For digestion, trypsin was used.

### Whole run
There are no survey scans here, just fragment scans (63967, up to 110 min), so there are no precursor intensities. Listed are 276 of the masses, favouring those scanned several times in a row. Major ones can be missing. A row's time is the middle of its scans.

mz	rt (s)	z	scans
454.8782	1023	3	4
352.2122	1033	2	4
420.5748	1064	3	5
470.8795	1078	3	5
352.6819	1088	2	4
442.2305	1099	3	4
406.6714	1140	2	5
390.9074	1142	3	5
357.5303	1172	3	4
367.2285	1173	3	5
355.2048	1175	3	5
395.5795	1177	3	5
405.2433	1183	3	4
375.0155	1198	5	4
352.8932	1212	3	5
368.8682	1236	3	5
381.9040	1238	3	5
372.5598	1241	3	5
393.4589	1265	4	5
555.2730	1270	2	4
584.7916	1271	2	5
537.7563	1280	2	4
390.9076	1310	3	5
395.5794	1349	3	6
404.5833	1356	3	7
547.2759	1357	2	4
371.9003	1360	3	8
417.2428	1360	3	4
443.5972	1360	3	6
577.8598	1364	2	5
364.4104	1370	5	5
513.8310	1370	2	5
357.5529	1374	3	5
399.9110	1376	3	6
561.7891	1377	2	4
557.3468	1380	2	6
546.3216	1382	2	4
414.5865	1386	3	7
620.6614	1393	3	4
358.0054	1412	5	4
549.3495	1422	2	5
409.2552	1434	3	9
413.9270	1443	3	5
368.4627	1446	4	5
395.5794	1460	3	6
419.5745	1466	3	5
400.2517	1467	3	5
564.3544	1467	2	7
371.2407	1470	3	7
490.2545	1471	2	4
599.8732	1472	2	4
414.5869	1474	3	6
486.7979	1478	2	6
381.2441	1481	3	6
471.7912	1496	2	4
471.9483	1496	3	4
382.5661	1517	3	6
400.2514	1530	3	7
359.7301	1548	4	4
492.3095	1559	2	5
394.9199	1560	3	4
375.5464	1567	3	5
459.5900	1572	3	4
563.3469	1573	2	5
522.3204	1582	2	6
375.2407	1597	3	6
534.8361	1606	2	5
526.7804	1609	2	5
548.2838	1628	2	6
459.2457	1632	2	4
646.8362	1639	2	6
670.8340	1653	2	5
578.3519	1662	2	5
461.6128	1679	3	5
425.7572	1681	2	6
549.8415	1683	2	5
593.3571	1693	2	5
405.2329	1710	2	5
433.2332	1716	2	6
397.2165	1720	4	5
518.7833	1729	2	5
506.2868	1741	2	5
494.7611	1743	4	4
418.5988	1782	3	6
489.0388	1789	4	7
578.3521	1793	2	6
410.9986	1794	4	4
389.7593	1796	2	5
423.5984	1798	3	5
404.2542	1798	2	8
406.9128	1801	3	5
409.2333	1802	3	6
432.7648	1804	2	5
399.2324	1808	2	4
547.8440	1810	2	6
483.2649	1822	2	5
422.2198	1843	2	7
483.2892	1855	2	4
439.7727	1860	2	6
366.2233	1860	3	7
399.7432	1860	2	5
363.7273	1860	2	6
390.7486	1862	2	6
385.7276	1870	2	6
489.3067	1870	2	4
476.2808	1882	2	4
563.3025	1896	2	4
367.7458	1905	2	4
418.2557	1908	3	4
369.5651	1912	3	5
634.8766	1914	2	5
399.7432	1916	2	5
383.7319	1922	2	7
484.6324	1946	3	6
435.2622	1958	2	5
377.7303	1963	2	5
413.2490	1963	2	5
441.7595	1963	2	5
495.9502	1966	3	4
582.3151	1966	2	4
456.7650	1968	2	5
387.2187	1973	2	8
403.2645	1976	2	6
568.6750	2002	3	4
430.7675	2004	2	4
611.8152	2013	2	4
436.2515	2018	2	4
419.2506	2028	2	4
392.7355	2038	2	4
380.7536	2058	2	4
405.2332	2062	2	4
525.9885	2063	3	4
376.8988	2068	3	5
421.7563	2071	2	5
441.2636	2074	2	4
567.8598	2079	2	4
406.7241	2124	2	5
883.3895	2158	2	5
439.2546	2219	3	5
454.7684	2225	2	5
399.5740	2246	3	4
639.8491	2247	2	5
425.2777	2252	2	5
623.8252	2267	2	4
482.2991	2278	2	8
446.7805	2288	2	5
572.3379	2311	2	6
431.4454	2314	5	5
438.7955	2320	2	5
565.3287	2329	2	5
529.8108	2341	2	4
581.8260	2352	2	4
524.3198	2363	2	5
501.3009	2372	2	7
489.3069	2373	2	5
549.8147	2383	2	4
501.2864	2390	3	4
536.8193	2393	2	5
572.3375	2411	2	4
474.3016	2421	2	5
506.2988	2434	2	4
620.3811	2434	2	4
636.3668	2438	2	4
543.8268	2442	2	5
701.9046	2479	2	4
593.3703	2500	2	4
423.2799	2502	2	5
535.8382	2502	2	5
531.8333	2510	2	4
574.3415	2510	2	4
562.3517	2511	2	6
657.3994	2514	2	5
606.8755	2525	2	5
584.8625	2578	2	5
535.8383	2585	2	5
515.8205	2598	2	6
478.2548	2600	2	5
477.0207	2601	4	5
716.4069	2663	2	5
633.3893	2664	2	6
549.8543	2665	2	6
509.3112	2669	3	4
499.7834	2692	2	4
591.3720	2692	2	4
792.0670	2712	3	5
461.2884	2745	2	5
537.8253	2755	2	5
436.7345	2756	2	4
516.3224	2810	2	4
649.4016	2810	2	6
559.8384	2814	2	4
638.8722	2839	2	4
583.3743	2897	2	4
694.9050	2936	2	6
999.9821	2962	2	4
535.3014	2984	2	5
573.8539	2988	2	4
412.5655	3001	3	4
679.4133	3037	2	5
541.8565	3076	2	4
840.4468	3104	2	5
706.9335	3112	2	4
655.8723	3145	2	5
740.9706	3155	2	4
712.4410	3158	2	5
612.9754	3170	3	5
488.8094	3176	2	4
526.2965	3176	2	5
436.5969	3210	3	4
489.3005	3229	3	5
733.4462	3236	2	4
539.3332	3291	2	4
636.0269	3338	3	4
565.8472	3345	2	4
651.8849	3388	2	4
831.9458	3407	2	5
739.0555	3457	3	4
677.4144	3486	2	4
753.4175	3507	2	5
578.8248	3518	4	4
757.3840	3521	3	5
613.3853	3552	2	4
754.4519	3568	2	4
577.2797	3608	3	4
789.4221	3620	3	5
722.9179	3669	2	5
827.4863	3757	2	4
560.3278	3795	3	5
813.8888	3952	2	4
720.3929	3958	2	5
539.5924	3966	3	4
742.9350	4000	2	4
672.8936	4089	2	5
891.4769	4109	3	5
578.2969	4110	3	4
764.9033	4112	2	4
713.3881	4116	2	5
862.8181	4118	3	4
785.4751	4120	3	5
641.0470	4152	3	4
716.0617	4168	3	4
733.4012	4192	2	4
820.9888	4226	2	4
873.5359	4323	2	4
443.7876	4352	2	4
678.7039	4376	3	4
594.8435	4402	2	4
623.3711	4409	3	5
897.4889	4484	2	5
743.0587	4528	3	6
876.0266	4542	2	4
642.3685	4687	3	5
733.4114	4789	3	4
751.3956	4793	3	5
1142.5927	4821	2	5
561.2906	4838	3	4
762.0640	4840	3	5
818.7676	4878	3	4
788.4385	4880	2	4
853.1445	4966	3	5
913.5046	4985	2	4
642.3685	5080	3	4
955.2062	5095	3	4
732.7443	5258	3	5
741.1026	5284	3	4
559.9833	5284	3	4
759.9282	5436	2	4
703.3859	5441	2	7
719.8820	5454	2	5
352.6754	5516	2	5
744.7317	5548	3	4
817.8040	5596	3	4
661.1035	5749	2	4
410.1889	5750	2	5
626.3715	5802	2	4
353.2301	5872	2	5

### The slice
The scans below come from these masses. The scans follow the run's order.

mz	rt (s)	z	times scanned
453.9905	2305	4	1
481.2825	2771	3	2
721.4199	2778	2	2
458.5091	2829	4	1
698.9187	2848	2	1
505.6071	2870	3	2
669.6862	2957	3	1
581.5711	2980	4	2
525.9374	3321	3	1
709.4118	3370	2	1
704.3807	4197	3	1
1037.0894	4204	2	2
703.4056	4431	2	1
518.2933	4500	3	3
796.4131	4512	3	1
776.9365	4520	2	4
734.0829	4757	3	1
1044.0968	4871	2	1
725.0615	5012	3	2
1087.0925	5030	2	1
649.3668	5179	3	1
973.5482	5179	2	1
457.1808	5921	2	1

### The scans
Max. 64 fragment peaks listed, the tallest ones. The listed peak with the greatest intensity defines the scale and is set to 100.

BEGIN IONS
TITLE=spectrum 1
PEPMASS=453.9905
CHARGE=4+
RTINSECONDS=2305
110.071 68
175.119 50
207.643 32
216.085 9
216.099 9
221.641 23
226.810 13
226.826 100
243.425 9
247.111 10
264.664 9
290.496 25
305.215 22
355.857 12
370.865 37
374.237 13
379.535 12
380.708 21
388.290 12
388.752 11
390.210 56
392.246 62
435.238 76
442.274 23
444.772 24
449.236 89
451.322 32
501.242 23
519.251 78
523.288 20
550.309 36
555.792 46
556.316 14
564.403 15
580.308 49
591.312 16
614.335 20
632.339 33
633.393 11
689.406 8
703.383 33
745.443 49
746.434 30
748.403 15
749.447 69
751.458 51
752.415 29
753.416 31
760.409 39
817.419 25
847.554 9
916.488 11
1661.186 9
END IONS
Call: [TMTpro]-HNFGHVNALESQR, 99%
Labelled peaks: 449.236 [b5^2]; 519.251 [y4]; 110.071 [Imm-H]; 390.210 [y3]; 175.119 [y1]; 555.792 [b7^2]; 760.409 [b4]; 370.865 [b7^3]; 703.383 [b3]; 632.339 [y5]; 817.419 [y7]; 501.242 [y4-18]; 221.641 [b1^2]; 442.274 [b1]; 305.215 [tag ion]; 380.708 [b4^2]; 591.312 [b8^2]; 556.316 [b2]; 916.488 [y8]; 216.099 [internal SQ]

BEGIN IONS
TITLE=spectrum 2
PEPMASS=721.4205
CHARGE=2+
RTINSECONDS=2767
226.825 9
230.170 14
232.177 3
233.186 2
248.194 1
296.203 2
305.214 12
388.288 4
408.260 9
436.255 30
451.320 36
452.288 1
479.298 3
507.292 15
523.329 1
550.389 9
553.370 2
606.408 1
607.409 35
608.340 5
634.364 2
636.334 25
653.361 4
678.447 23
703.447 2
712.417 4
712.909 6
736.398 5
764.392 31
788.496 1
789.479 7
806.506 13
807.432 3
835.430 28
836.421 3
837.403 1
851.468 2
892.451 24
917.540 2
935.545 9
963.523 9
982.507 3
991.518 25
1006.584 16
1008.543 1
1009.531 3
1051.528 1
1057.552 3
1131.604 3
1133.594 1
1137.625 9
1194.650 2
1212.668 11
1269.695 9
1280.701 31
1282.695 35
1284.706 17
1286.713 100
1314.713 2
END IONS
Call: [TMTpro]-MAEQAGVK[TMTpro], 99%
Labelled peaks: 451.320 [y1]; 607.409 [y3]; 764.392 [b4]; 436.255 [b1]; 835.430 [b5]; 991.518 [b7]; 636.334 [b3]; 892.451 [b6]; 678.447 [y4]; 1006.584 [y7]; 507.292 [b2]; 806.506 [y5]; 305.214 [tag ion]; 550.389 [y2]; 935.545 [y6]; 408.260 [a1]; 963.523 [a7]; 789.479 [y5-17]; 712.909 [parent-17^2]; 736.398 [a4]; 608.340 [a3]; 712.417 [parent-18^2]; 807.432 [a5]; 479.298 [a2]; 917.540 [y6-18]

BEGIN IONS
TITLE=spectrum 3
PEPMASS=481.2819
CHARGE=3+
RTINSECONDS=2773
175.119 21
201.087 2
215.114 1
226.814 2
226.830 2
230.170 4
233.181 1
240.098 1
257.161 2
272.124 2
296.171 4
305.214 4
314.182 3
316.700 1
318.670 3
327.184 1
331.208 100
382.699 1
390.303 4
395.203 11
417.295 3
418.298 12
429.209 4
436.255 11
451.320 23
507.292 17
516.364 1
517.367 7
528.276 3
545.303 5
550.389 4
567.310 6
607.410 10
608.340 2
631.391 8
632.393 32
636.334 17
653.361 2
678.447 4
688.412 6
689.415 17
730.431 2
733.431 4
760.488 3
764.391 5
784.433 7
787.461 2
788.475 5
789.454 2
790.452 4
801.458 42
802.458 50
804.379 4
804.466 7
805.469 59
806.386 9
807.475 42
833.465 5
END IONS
Same neutral mass as scan 2, in a different charge state and at about the same time. Shared peaks include scan 2's b1, b2, b3, b4, y1, y2, y3 and y4.
Call: [TMTpro]-MAEQAGVK[TMTpro], 99%
Labelled peaks: 451.320 [y1]; 636.334 [b3]; 507.292 [b2]; 436.255 [b1]; 607.410 [y3]; 764.391 [b4]; 305.214 [tag ion]; 678.447 [y4]; 550.389 [y2]; 608.340 [a3]

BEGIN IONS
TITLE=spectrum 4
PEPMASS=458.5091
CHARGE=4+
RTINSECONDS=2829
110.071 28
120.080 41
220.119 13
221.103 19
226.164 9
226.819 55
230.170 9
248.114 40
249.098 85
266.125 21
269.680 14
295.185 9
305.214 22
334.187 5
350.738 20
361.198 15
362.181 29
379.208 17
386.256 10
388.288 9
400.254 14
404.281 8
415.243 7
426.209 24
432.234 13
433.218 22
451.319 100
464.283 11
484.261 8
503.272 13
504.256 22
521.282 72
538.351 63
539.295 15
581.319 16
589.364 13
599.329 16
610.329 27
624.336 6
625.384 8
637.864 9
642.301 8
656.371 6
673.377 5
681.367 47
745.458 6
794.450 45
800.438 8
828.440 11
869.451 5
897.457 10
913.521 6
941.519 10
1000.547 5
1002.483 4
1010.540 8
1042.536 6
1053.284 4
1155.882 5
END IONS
Call: QHIAALGRPDFSSK[TMTpro], 99%
Labelled peaks: 451.319 [y1]; 249.098 [b2-17]; 521.282 [b5]; 538.351 [y2]; 120.080 [Imm-F]; 248.114 [b2-18]; 362.181 [b3-17]; 110.071 [Imm-H]; 426.209 [internal GRPD]; 433.218 [b4-17]; 504.256 [b5-17]; 305.214 [tag ion]; 266.125 [b2]; 379.208 [b3]; 599.329 [y8^2]; 361.198 [b3-18]; 269.680 [y2^2]; 503.272 [b5-18]; 432.234 [b4-18]; 226.164 [y1^2]; 625.384 [y3]; 415.243 [b8-18^2]; 1042.536 [b10-17]; 673.377 [b7-18]

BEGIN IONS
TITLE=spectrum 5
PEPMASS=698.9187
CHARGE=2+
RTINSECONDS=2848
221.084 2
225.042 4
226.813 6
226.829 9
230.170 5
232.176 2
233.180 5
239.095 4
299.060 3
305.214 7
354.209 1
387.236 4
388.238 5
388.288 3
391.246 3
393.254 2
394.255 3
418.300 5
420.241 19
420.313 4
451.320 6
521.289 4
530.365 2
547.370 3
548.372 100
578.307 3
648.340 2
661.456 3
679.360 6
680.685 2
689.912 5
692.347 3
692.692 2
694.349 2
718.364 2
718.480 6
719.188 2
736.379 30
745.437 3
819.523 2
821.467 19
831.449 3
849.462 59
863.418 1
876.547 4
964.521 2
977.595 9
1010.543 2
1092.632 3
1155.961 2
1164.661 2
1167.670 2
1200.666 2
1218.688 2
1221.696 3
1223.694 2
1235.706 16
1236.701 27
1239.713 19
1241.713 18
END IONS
Call: [TMTpro]-DTGTGIPK[TMTpro], 99%
Labelled peaks: 548.372 [y2]; 849.462 [b6]; 736.379 [b5]; 821.467 [a6]; 420.241 [b1]; 977.595 [y7]; 305.214 [tag ion]; 718.480 [y4]; 679.360 [b4]; 451.320 [y1]; 689.912 [parent-18^2]; 876.547 [y6]; 521.289 [b2]; 661.456 [y3]; 578.307 [b3]; 831.449 [b6-18]; 819.523 [y5]; 718.364 [b5-18]; 530.365 [y2-18]

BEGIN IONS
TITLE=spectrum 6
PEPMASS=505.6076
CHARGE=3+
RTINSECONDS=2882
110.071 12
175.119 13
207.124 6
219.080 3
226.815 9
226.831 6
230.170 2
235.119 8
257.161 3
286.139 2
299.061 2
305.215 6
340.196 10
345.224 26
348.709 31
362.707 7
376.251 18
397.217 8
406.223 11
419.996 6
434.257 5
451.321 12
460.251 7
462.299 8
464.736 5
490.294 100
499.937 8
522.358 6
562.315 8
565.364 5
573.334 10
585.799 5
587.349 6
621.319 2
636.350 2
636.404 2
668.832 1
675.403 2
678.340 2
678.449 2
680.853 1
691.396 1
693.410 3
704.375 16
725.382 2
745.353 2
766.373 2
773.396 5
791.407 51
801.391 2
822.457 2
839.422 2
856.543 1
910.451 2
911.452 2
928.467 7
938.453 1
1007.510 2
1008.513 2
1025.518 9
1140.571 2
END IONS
Call: [TMTpro]-ANPHSMIDAVR, 99%
Labelled peaks: 490.294 [b2]; 791.407 [y7]; 345.224 [y3]; 376.251 [b1]; 704.375 [y6]; 175.119 [y1]; 110.071 [Imm-H]; 406.223 [b5^2]; 573.334 [y5]; 1025.518 [y9]; 397.217 [b5-18^2]; 235.119 [internal PH]; 462.299 [a2]; 362.707 [b4^2]; 928.467 [y8]; 460.251 [y4]; 207.124 [internal PH-28]; 587.349 [b3]; 305.215 [tag ion]; 773.396 [y7-18]; 464.736 [y8^2]; 585.799 [b8^2]; 219.080 [internal SM]; 257.161 [y2-17]; 1008.513 [y9-18+i]; 286.139 [internal DAV]; 621.319 [b9^2]; 1007.510 [y9-18]; 911.452 [y8-18+i]; 910.451 [y8-18]

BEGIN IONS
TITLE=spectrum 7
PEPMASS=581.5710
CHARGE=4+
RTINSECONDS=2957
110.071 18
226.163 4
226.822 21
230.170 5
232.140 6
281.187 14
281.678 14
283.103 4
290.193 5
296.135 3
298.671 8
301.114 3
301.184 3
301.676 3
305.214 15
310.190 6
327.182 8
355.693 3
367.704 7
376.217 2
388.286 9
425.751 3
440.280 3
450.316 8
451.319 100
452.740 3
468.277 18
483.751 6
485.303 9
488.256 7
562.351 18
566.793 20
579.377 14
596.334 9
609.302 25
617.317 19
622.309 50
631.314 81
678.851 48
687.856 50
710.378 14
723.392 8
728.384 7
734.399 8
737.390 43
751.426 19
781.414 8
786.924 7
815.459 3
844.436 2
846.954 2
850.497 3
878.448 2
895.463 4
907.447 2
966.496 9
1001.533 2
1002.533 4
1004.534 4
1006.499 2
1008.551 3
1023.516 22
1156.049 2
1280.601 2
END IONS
Call: [TMTpro]-YQGGANAGHTLVVN[Deamidated]GQK[TMTpro], 95%
Labelled peaks: 451.319 [y1]; 631.314 [b10^2]; 622.309 [b10-18^2]; 687.856 [b11^2]; 678.851 [b11-18^2]; 737.390 [b12^2]; 1023.516 [b8]; 751.426 [y4]; 110.071 [Imm-H]; 468.277 [b1]; 562.351 [y2-17]; 305.214 [tag ion]; 710.378 [b4]; 281.678 [y2-17^2]; 579.377 [y2]; 966.496 [b7]; 596.334 [b2]; 781.414 [b5]; 734.399 [y4-17]; 728.384 [b12-18^2]; 786.924 [b13^2]; 367.704 [y4-17^2]; 310.190 [y3-17^2]; 290.193 [y2^2]; 895.463 [b6]; 226.163 [y1^2]; 425.751 [y5^2]; 440.280 [a1]; 850.497 [y5]; 301.114 [internal N[Deamidated]GQ]; 296.135 [internal GHT]; 844.436 [b14^2]; 376.217 [y4^2]

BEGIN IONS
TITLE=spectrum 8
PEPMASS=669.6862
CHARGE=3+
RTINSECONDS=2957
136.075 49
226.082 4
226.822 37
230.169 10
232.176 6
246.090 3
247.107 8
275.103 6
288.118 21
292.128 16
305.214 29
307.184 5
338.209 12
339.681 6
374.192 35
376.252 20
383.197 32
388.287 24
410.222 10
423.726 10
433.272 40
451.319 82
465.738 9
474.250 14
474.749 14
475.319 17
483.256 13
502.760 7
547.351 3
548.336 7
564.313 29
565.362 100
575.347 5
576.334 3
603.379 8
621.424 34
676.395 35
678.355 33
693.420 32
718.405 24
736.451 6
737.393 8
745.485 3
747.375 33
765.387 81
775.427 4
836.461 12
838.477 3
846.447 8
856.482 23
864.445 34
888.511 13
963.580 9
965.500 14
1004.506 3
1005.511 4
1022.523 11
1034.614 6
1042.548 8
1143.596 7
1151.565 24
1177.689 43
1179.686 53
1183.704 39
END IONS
Call: [TMTpro]-QMNSVTGEYQNK[TMTpro], 99%
Labelled peaks: 565.362 [y2]; 451.319 [y1]; 765.387 [b4]; 136.075 [Imm-Y]; 433.272 [b1]; 676.395 [y3-17]; 678.355 [b3]; 747.375 [b4-18]; 693.420 [y3]; 305.214 [tag ion]; 564.313 [b2]; 1151.565 [b8]; 856.482 [y4]; 288.118 [internal TGE]; 292.128 [internal YQ]; 965.500 [b6]; 1022.523 [b7]; 846.447 [b5-18]; 737.393 [a4]; 1042.548 [y6]; 548.336 [y2-17]; 1143.596 [y7]; 1005.511 [b7-18+i]; 547.351 [y2-18]; 838.477 [y4-18]; 1004.506 [b7-18]; 246.090 [internal MN]
Looks chimeric with: [TMTpro]-AVQDGLK[TMTpro] (2+), giving 475.319 [b2]; 603.379 [b3]; 621.424 [y3]; 718.405 [b4]; 736.451 [y4]; 775.427 [b5]; 888.511 [b6]; 963.580 [y6]

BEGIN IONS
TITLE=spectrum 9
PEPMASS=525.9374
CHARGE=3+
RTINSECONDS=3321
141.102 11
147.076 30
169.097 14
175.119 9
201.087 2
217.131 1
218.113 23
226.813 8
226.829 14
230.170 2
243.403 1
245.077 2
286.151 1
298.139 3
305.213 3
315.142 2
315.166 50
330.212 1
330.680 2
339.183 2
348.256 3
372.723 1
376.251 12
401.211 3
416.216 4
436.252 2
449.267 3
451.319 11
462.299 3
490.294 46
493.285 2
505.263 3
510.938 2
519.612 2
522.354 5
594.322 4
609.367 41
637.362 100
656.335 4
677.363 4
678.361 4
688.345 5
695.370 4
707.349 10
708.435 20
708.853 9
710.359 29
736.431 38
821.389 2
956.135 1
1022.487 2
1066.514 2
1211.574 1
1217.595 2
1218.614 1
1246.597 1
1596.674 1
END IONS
Call: none found

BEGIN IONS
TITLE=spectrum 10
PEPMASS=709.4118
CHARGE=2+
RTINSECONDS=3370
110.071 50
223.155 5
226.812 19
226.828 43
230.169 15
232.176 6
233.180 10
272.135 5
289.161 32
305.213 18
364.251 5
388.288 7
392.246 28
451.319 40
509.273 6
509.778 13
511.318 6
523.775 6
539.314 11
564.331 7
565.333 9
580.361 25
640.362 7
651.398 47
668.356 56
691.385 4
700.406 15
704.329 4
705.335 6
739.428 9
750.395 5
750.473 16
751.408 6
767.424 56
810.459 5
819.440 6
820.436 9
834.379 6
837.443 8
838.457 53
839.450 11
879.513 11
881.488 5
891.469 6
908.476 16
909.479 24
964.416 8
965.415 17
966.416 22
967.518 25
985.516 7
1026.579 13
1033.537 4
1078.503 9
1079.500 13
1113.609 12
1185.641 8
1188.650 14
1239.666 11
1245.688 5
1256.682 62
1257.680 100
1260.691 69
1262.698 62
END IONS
Call: [TMTpro]-SFEVAEK[TMTpro], 99%
Labelled peaks: 668.356 [b3]; 767.424 [b4]; 838.457 [b5]; 651.398 [y3]; 451.319 [y1]; 392.246 [b1]; 580.361 [y2]; 305.213 [tag ion]; 750.473 [y4]; 700.406 [parent-18^2]; 1026.579 [y6]; 539.314 [b2]; 879.513 [y5]; 739.428 [a4]; 640.362 [a3]; 511.318 [a2]; 364.251 [a1]
Looks chimeric with: [TMTpro]-TTGWSAHIMEQTADNR (3+), giving 289.161 [y2]; 564.331 [b3]; 704.329 [y6]; 837.443 [b5]; 908.476 [b6]; 964.416 [y8]

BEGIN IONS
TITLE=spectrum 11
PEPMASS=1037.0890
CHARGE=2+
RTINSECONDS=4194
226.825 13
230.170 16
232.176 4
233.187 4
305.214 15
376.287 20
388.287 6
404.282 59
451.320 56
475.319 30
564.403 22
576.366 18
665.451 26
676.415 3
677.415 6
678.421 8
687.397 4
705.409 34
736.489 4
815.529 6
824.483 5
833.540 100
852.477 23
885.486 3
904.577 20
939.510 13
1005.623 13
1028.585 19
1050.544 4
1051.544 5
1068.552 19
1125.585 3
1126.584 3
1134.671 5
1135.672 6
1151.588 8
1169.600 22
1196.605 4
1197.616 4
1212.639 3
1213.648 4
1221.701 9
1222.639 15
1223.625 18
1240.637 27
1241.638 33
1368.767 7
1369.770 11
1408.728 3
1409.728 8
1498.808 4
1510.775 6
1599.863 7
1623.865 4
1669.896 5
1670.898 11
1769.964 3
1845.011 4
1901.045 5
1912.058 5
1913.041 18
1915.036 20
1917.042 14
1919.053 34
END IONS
Call: [TMTpro]-VATEFSETAPATLK[TMTpro], 99%
Labelled peaks: 833.540 [y5]; 404.282 [b1]; 451.320 [y1]; 705.409 [b4]; 1241.638 [b9+i]; 475.319 [b2]; 1240.637 [b9]; 665.451 [y3]; 852.477 [b5]; 564.403 [y2]; 1169.600 [b8]; 904.577 [y6]; 376.287 [a1]; 1068.552 [b7]; 576.366 [b3]; 305.214 [tag ion]; 1005.623 [y7]; 939.510 [b6]; 1369.770 [y10+i]; 1221.701 [y9]; 1151.588 [b8-18]; 1368.767 [y10]; 677.415 [a4]; 1135.672 [y8+i]; 815.529 [y5-18]; 1134.671 [y8]; 1051.544 [b7-18+i]; 824.483 [a5]; 1669.896 [y13]; 1213.648 [a9+i]; 1050.544 [b7-18]; 736.489 [y4]; 687.397 [b4-18]; 1212.639 [a9]; 1408.728 [b11]

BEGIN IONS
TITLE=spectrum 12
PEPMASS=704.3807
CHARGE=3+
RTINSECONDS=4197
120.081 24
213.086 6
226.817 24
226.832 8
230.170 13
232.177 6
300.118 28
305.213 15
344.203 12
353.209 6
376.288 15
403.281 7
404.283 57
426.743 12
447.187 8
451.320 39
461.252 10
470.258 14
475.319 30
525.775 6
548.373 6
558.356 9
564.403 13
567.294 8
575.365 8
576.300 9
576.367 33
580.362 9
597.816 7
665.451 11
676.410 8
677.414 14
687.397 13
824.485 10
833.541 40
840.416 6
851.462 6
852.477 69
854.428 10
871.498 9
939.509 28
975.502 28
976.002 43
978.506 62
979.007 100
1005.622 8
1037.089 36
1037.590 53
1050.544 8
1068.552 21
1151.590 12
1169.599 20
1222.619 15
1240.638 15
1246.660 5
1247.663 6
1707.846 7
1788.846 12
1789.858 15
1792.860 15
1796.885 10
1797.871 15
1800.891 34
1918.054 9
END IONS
Call: unknown

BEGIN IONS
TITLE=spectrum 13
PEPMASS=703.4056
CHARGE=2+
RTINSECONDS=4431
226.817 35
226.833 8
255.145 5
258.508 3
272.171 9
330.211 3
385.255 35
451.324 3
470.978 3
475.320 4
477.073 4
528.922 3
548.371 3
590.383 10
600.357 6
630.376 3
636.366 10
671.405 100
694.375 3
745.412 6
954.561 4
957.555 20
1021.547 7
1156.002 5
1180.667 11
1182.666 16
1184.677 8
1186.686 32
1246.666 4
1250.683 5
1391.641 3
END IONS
Call: [TMTpro]-M[Oxidation]LEVLDIPR, 98%
Labelled peaks: 671.405 [parent-64^2]; 385.255 [y3]; 957.555 [b6-64]; 272.171 [y2]; 1021.547 [b6]; 255.145 [y2-17]; 954.561 [y8]; 630.376 [b3-64]; 694.375 [b3]

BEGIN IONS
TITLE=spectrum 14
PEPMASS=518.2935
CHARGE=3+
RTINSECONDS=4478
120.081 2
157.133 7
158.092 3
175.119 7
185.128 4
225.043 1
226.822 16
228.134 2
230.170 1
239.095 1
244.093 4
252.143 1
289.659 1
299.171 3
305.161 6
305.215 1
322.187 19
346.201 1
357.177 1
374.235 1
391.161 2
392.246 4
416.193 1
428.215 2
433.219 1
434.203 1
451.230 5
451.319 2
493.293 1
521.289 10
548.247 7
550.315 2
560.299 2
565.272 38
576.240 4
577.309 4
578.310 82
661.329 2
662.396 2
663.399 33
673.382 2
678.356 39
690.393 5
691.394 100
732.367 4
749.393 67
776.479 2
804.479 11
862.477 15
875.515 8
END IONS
Call: [TMTpro]-SEGLIAINEFR, 99%
Labelled peaks: 691.394 [b4]; 578.310 [b3]; 749.393 [y6]; 678.356 [y5]; 565.272 [y4]; 663.399 [a4]; 322.187 [y2]; 862.477 [y7]; 804.479 [b5]; 521.289 [b2]; 875.515 [b6]; 175.119 [y1]; 548.247 [y4-17]; 157.133 [internal IA-28]; 305.161 [y2-17]; 451.230 [y3]; 392.246 [b1]; 185.128 [internal IA]; 244.093 [internal NE]; 732.367 [y6-17]; 158.092 [y1-17]; 299.171 [internal AIN]; 673.382 [b4-18]; 550.315 [a3]; 560.299 [b3-18]; 228.134 [internal IN]; 391.161 [internal NEF]; 120.081 [Imm-F]; 776.479 [a5]; 428.215 [internal AINE]; 661.329 [y5-17]; 433.219 [y3-18]; 305.215 [tag ion]; 357.177 [internal INE]; 493.293 [a2]; 434.203 [y3-17]

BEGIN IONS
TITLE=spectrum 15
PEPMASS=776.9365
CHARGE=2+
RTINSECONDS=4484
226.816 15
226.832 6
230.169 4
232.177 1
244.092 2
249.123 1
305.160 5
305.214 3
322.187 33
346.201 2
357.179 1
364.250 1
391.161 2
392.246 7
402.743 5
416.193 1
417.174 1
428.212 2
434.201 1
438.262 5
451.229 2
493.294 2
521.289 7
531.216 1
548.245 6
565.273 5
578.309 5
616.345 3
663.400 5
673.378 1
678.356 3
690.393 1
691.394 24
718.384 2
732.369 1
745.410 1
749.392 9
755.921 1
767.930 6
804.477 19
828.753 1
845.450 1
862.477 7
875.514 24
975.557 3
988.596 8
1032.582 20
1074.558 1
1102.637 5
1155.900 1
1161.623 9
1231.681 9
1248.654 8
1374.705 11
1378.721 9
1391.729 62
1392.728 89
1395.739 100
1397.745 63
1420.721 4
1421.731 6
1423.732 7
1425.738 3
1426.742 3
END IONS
Same neutral mass as scan 14, in a different charge state and at about the same time. Recurring here: scan 14's b5, b6, y2, y3, y4, y5, y6 and y7.
Call: [TMTpro]-SEGLIAINEFR, 99%
Labelled peaks: 322.187 [y2]; 875.514 [b6]; 691.394 [b4]; 1032.582 [y9]; 804.477 [b5]; 1231.681 [b9]; 1161.623 [y10]; 749.392 [y6]; 988.596 [b7]; 392.246 [b1]; 862.477 [y7]; 521.289 [b2]; 548.245 [y4-17]; 767.930 [parent-18^2]; 663.400 [a4]; 1102.637 [b8]; 578.309 [b3]; 565.273 [y4]; 305.160 [y2-17]; 975.557 [y8]; 305.214 [tag ion]; 678.356 [y5]; 451.229 [y3]; 391.161 [internal NEF]; 493.294 [a2]; 428.212 [internal AINE]; 364.250 [a1]; 673.378 [b4-18]; 732.369 [y6-17]; 434.201 [y3-17]; 845.450 [y7-17]; 357.179 [internal INE]

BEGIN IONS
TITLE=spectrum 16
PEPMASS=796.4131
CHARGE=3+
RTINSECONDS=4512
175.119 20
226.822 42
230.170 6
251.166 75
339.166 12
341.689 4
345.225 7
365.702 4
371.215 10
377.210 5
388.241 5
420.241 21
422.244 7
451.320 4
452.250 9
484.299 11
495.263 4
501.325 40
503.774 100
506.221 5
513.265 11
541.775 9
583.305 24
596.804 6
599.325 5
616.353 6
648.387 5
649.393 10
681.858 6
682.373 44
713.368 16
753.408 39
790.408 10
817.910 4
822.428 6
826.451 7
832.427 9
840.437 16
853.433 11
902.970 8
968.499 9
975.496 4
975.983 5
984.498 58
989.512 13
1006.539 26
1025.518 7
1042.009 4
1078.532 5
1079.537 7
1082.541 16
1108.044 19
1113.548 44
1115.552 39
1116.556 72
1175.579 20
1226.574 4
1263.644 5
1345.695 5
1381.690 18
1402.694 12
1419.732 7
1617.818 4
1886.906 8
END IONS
Call: [TMTpro]-DYVASQGGLADYINDIGRR, 99%
Labelled peaks: 503.774 [y8^2]; 251.166 [y4^2]; 984.498 [y18^2]; 682.373 [b3]; 501.325 [y4]; 753.408 [b4]; 1006.539 [y8]; 583.305 [b2]; 420.241 [b1]; 175.119 [y1]; 1175.579 [y10-17]; 1381.690 [b11]; 713.368 [y6-17]; 1082.541 [b8]; 840.437 [b5]; 989.512 [y8-17]; 1402.694 [y13-17]; 853.433 [y16^2]; 484.299 [y4-17]; 790.408 [parent-18^3]; 371.215 [y3-17]; 968.499 [b6]; 1886.906 [b15]; 902.970 [y17^2]; 1025.518 [b7]; 422.244 [y7^2]; 826.451 [y7-17]; 1419.732 [y13]; 681.858 [y12^2]; 822.428 [b5-18]; 616.353 [y5]; 596.804 [y10^2]; 388.241 [y3]; 599.325 [y5-17]; 1345.695 [y12-17]; 506.221 [internal DYIN]; 975.983 [y18-17^2]; 975.496 [y18-18^2]; 817.910 [y15^2]; 365.702 [y6^2]; 495.263 [y8-17^2]

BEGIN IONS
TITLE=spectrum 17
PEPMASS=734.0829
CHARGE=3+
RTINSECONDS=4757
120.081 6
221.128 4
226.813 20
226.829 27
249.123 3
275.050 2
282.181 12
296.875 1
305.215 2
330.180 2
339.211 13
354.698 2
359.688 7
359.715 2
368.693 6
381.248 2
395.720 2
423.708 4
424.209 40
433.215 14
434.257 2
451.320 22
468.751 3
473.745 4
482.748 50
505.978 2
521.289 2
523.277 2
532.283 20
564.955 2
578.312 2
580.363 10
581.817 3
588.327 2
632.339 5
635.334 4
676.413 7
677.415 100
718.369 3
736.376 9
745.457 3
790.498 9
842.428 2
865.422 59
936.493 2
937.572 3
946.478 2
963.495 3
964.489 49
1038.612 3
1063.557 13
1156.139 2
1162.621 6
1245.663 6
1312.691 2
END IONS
Call: [TMTpro]-ESGGTEVVVTFIPEK[TMTpro], 99%
Labelled peaks: 677.415 [y3]; 865.422 [b6]; 964.489 [b7]; 451.320 [y1]; 339.211 [y3^2]; 1063.557 [b8]; 580.363 [y2]; 790.498 [y4]; 736.376 [b5]; 1245.663 [b10-18]; 120.081 [Imm-F]; 1162.621 [b9]; 635.334 [b4]; 221.128 [internal TF-28]; 249.123 [internal TF]; 1038.612 [y6]; 937.572 [y5]; 718.369 [b5-18]; 434.257 [b1]; 521.289 [b2]; 305.215 [tag ion]; 578.312 [b3]; 936.493 [a7]; 946.478 [b7-18]

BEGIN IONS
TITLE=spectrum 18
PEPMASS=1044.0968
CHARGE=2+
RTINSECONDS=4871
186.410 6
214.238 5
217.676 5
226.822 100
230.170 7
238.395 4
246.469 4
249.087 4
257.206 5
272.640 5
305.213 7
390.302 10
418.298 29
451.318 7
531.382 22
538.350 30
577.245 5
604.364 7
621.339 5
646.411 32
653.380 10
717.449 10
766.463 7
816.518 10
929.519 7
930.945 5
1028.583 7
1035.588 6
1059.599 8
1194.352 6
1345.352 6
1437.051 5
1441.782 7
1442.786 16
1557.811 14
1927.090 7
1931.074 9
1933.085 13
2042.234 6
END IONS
Call: [TMTpro]-LIN[Deamidated]AVQDVYLDSK[TMTpro], 99%
Labelled peaks: 646.411 [b3]; 538.350 [y2]; 418.298 [b1]; 531.382 [b2]; 653.380 [y3]; 390.302 [a1]; 717.449 [b4]; 816.518 [b5]; 1059.599 [b7]; 929.519 [y5]; 766.463 [y4]; 1028.583 [y6]; 451.318 [y1]; 1441.782 [y10]; 305.213 [tag ion]; 1035.588 [parent-17^2]

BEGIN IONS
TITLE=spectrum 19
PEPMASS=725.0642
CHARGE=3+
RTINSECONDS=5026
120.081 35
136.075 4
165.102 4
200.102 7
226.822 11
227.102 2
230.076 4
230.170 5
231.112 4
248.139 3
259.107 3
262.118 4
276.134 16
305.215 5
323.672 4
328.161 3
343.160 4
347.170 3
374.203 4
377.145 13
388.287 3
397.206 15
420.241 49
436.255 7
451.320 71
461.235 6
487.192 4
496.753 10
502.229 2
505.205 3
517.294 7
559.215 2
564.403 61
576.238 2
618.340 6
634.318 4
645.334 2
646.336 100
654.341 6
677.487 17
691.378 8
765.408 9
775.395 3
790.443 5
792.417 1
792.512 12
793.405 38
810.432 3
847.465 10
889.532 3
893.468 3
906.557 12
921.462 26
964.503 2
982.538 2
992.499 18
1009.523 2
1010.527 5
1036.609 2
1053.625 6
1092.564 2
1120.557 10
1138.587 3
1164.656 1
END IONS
Call: [TMTpro]-DPEFQAQFNDLLK[TMTpro], 99%
Labelled peaks: 646.336 [b3]; 451.320 [y1]; 564.403 [y2]; 420.241 [b1]; 793.405 [b4]; 120.081 [Imm-F]; 921.462 [b5]; 992.499 [b6]; 677.487 [y3]; 276.134 [internal FQ]; 377.145 [internal FND]; 906.557 [y5]; 792.512 [y4]; 1120.557 [b7]; 765.408 [a4]; 200.102 [internal QA]; 517.294 [b2]; 1053.625 [y6]; 618.340 [a3]; 305.215 [tag ion]; 262.118 [internal FN]; 230.076 [internal ND]; 343.160 [internal NDL]; 893.468 [a5]; 328.161 [internal QAQ]; 347.170 [internal FQA]; 505.205 [internal QFND]; 248.139 [internal FQ-28]; 889.532 [y5-17]; 775.395 [b4-18]; 502.229 [internal PEFQ]; 964.503 [a6]; 227.102 [internal PE]; 1092.564 [a7]; 1164.656 [y7-17]

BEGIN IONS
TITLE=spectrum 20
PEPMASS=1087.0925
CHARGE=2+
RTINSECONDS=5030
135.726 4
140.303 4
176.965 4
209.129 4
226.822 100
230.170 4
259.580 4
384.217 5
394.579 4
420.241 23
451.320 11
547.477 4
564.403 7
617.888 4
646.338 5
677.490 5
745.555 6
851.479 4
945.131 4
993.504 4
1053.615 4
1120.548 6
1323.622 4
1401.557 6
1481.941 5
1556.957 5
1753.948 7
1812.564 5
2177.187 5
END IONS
Same neutral mass as scan 19, at another charge and at about the same time. The peaks in common include that scan's b1, b3, b7, y1, y2, y3 and y6.
Call: [TMTpro]-DPEFQAQFNDLLK[TMTpro], 99%
Labelled peaks: 420.241 [b1]; 451.320 [y1]; 564.403 [y2]; 1753.948 [y12]; 1120.548 [b7]; 677.490 [y3]; 646.338 [b3]; 1053.615 [y6]

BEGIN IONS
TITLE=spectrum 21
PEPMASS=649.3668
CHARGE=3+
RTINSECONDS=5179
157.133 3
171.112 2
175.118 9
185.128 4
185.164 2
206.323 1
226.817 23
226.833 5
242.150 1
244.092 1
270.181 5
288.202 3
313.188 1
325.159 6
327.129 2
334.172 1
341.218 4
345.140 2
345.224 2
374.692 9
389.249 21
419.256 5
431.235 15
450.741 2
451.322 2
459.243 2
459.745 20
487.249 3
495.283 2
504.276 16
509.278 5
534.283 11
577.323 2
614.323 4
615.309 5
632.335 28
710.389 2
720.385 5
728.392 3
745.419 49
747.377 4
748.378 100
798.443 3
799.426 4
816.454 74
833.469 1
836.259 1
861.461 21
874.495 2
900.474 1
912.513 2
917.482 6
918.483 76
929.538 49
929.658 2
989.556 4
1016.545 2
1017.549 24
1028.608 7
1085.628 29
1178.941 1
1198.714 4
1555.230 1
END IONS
Call: [TMTpro]-NDDVLGVIALQDTLR, 65%; or [TMTpro]-NDDVLGVLALQDTLR, 35%
These differ only by I and L, which have the same mass.
Labelled peaks (top candidate): 748.378 [b4]; 918.483 [b6]; 816.454 [y7]; 929.538 [y8]; 745.419 [y6]; 1085.628 [y10]; 632.335 [y5]; 1017.549 [b7]; 389.249 [y3]; 861.461 [b5]; 504.276 [y4]; 534.283 [b2]; 175.118 [y1]; 1028.608 [y9]; 270.181 [internal VLG]; 720.385 [a4]; 419.256 [b1]; 615.309 [y5-17]; 614.323 [y5-18]; 341.218 [internal GVIA]; 1198.714 [y11]; 799.426 [y7-17]; 989.556 [a7]; 185.128 [internal IA]; 288.202 [y2]; 157.133 [internal IA-28]; 487.249 [y4-17]; 798.443 [y7-18]; 728.392 [y6-17]; 171.112 [internal LG]; 912.513 [y8-17]; 345.140 [internal QDT]; 327.129 [internal QDT-18]; 313.188 [internal ALQ]; 242.150 [internal LQ]; 900.474 [b6-18]; 244.092 [internal QD]; 833.469 [a5]

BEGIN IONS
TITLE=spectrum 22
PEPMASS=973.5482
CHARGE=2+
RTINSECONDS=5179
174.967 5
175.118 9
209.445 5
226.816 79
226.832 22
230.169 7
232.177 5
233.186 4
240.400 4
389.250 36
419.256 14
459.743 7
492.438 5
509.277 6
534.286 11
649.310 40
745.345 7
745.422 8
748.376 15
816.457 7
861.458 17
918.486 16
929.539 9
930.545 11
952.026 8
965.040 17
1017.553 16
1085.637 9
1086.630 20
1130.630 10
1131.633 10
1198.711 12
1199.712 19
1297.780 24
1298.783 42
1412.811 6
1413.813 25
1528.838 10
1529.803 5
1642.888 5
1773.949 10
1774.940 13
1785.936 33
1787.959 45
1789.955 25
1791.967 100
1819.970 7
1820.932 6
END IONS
Call: [TMTpro]-NDDVLGVIALQDTLR, 65%; or [TMTpro]-NDDVLGVLALQDTLR, 35%
These differ only by I and L, which have the same mass.
Labelled peaks (top candidate): 649.310 [b3]; 389.250 [y3]; 1297.780 [y12]; 965.040 [parent-17^2]; 861.458 [b5]; 918.486 [b6]; 1017.553 [b7]; 748.376 [b4]; 419.256 [b1]; 1198.711 [y11]; 534.286 [b2]; 1131.633 [b8+i]; 1130.630 [b8]; 1085.637 [y10]; 175.118 [y1]; 929.539 [y8]; 745.422 [y6]; 816.457 [y7]; 1412.811 [y13]

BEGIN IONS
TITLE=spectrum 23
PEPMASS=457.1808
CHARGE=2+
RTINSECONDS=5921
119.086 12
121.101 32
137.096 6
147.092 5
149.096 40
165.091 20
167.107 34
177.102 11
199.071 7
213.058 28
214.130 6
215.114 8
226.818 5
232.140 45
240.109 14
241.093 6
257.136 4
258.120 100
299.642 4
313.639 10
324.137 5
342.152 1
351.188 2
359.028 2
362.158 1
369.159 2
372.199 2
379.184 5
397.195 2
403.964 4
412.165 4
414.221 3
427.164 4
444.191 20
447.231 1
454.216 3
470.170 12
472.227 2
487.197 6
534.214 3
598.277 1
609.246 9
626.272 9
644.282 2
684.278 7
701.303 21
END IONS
Call: no reliable match

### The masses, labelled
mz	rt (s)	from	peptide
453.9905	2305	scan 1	[TMTpro]-HNFGHVNALESQR
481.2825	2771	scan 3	[TMTpro]-MAEQAGVK[TMTpro]
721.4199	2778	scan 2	[TMTpro]-MAEQAGVK[TMTpro]
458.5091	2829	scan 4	QHIAALGRPDFSSK[TMTpro]
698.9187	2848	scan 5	[TMTpro]-DTGTGIPK[TMTpro]
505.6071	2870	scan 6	[TMTpro]-ANPHSMIDAVR
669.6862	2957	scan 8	[TMTpro]-QMNSVTGEYQNK[TMTpro]
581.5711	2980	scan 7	[TMTpro]-YQGGANAGHTLVVN[Deamidated]GQK[TMTpro]
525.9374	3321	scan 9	unassigned
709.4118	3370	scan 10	[TMTpro]-SFEVAEK[TMTpro]
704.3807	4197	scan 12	unassigned
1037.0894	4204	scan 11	[TMTpro]-VATEFSETAPATLK[TMTpro]
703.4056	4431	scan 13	[TMTpro]-M[Oxidation]LEVLDIPR
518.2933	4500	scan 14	[TMTpro]-SEGLIAINEFR
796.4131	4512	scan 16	[TMTpro]-DYVASQGGLADYINDIGRR
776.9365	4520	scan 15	[TMTpro]-SEGLIAINEFR
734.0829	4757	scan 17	[TMTpro]-ESGGTEVVVTFIPEK[TMTpro]
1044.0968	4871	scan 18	[TMTpro]-LIN[Deamidated]AVQDVYLDSK[TMTpro]
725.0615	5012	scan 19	[TMTpro]-DPEFQAQFNDLLK[TMTpro]
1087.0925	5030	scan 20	[TMTpro]-DPEFQAQFNDLLK[TMTpro]
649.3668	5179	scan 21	[TMTpro]-NDDVLGVIALQDTLR (I or L uncertain)
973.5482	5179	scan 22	[TMTpro]-NDDVLGVIALQDTLR (I or L uncertain)
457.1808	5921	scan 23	unassigned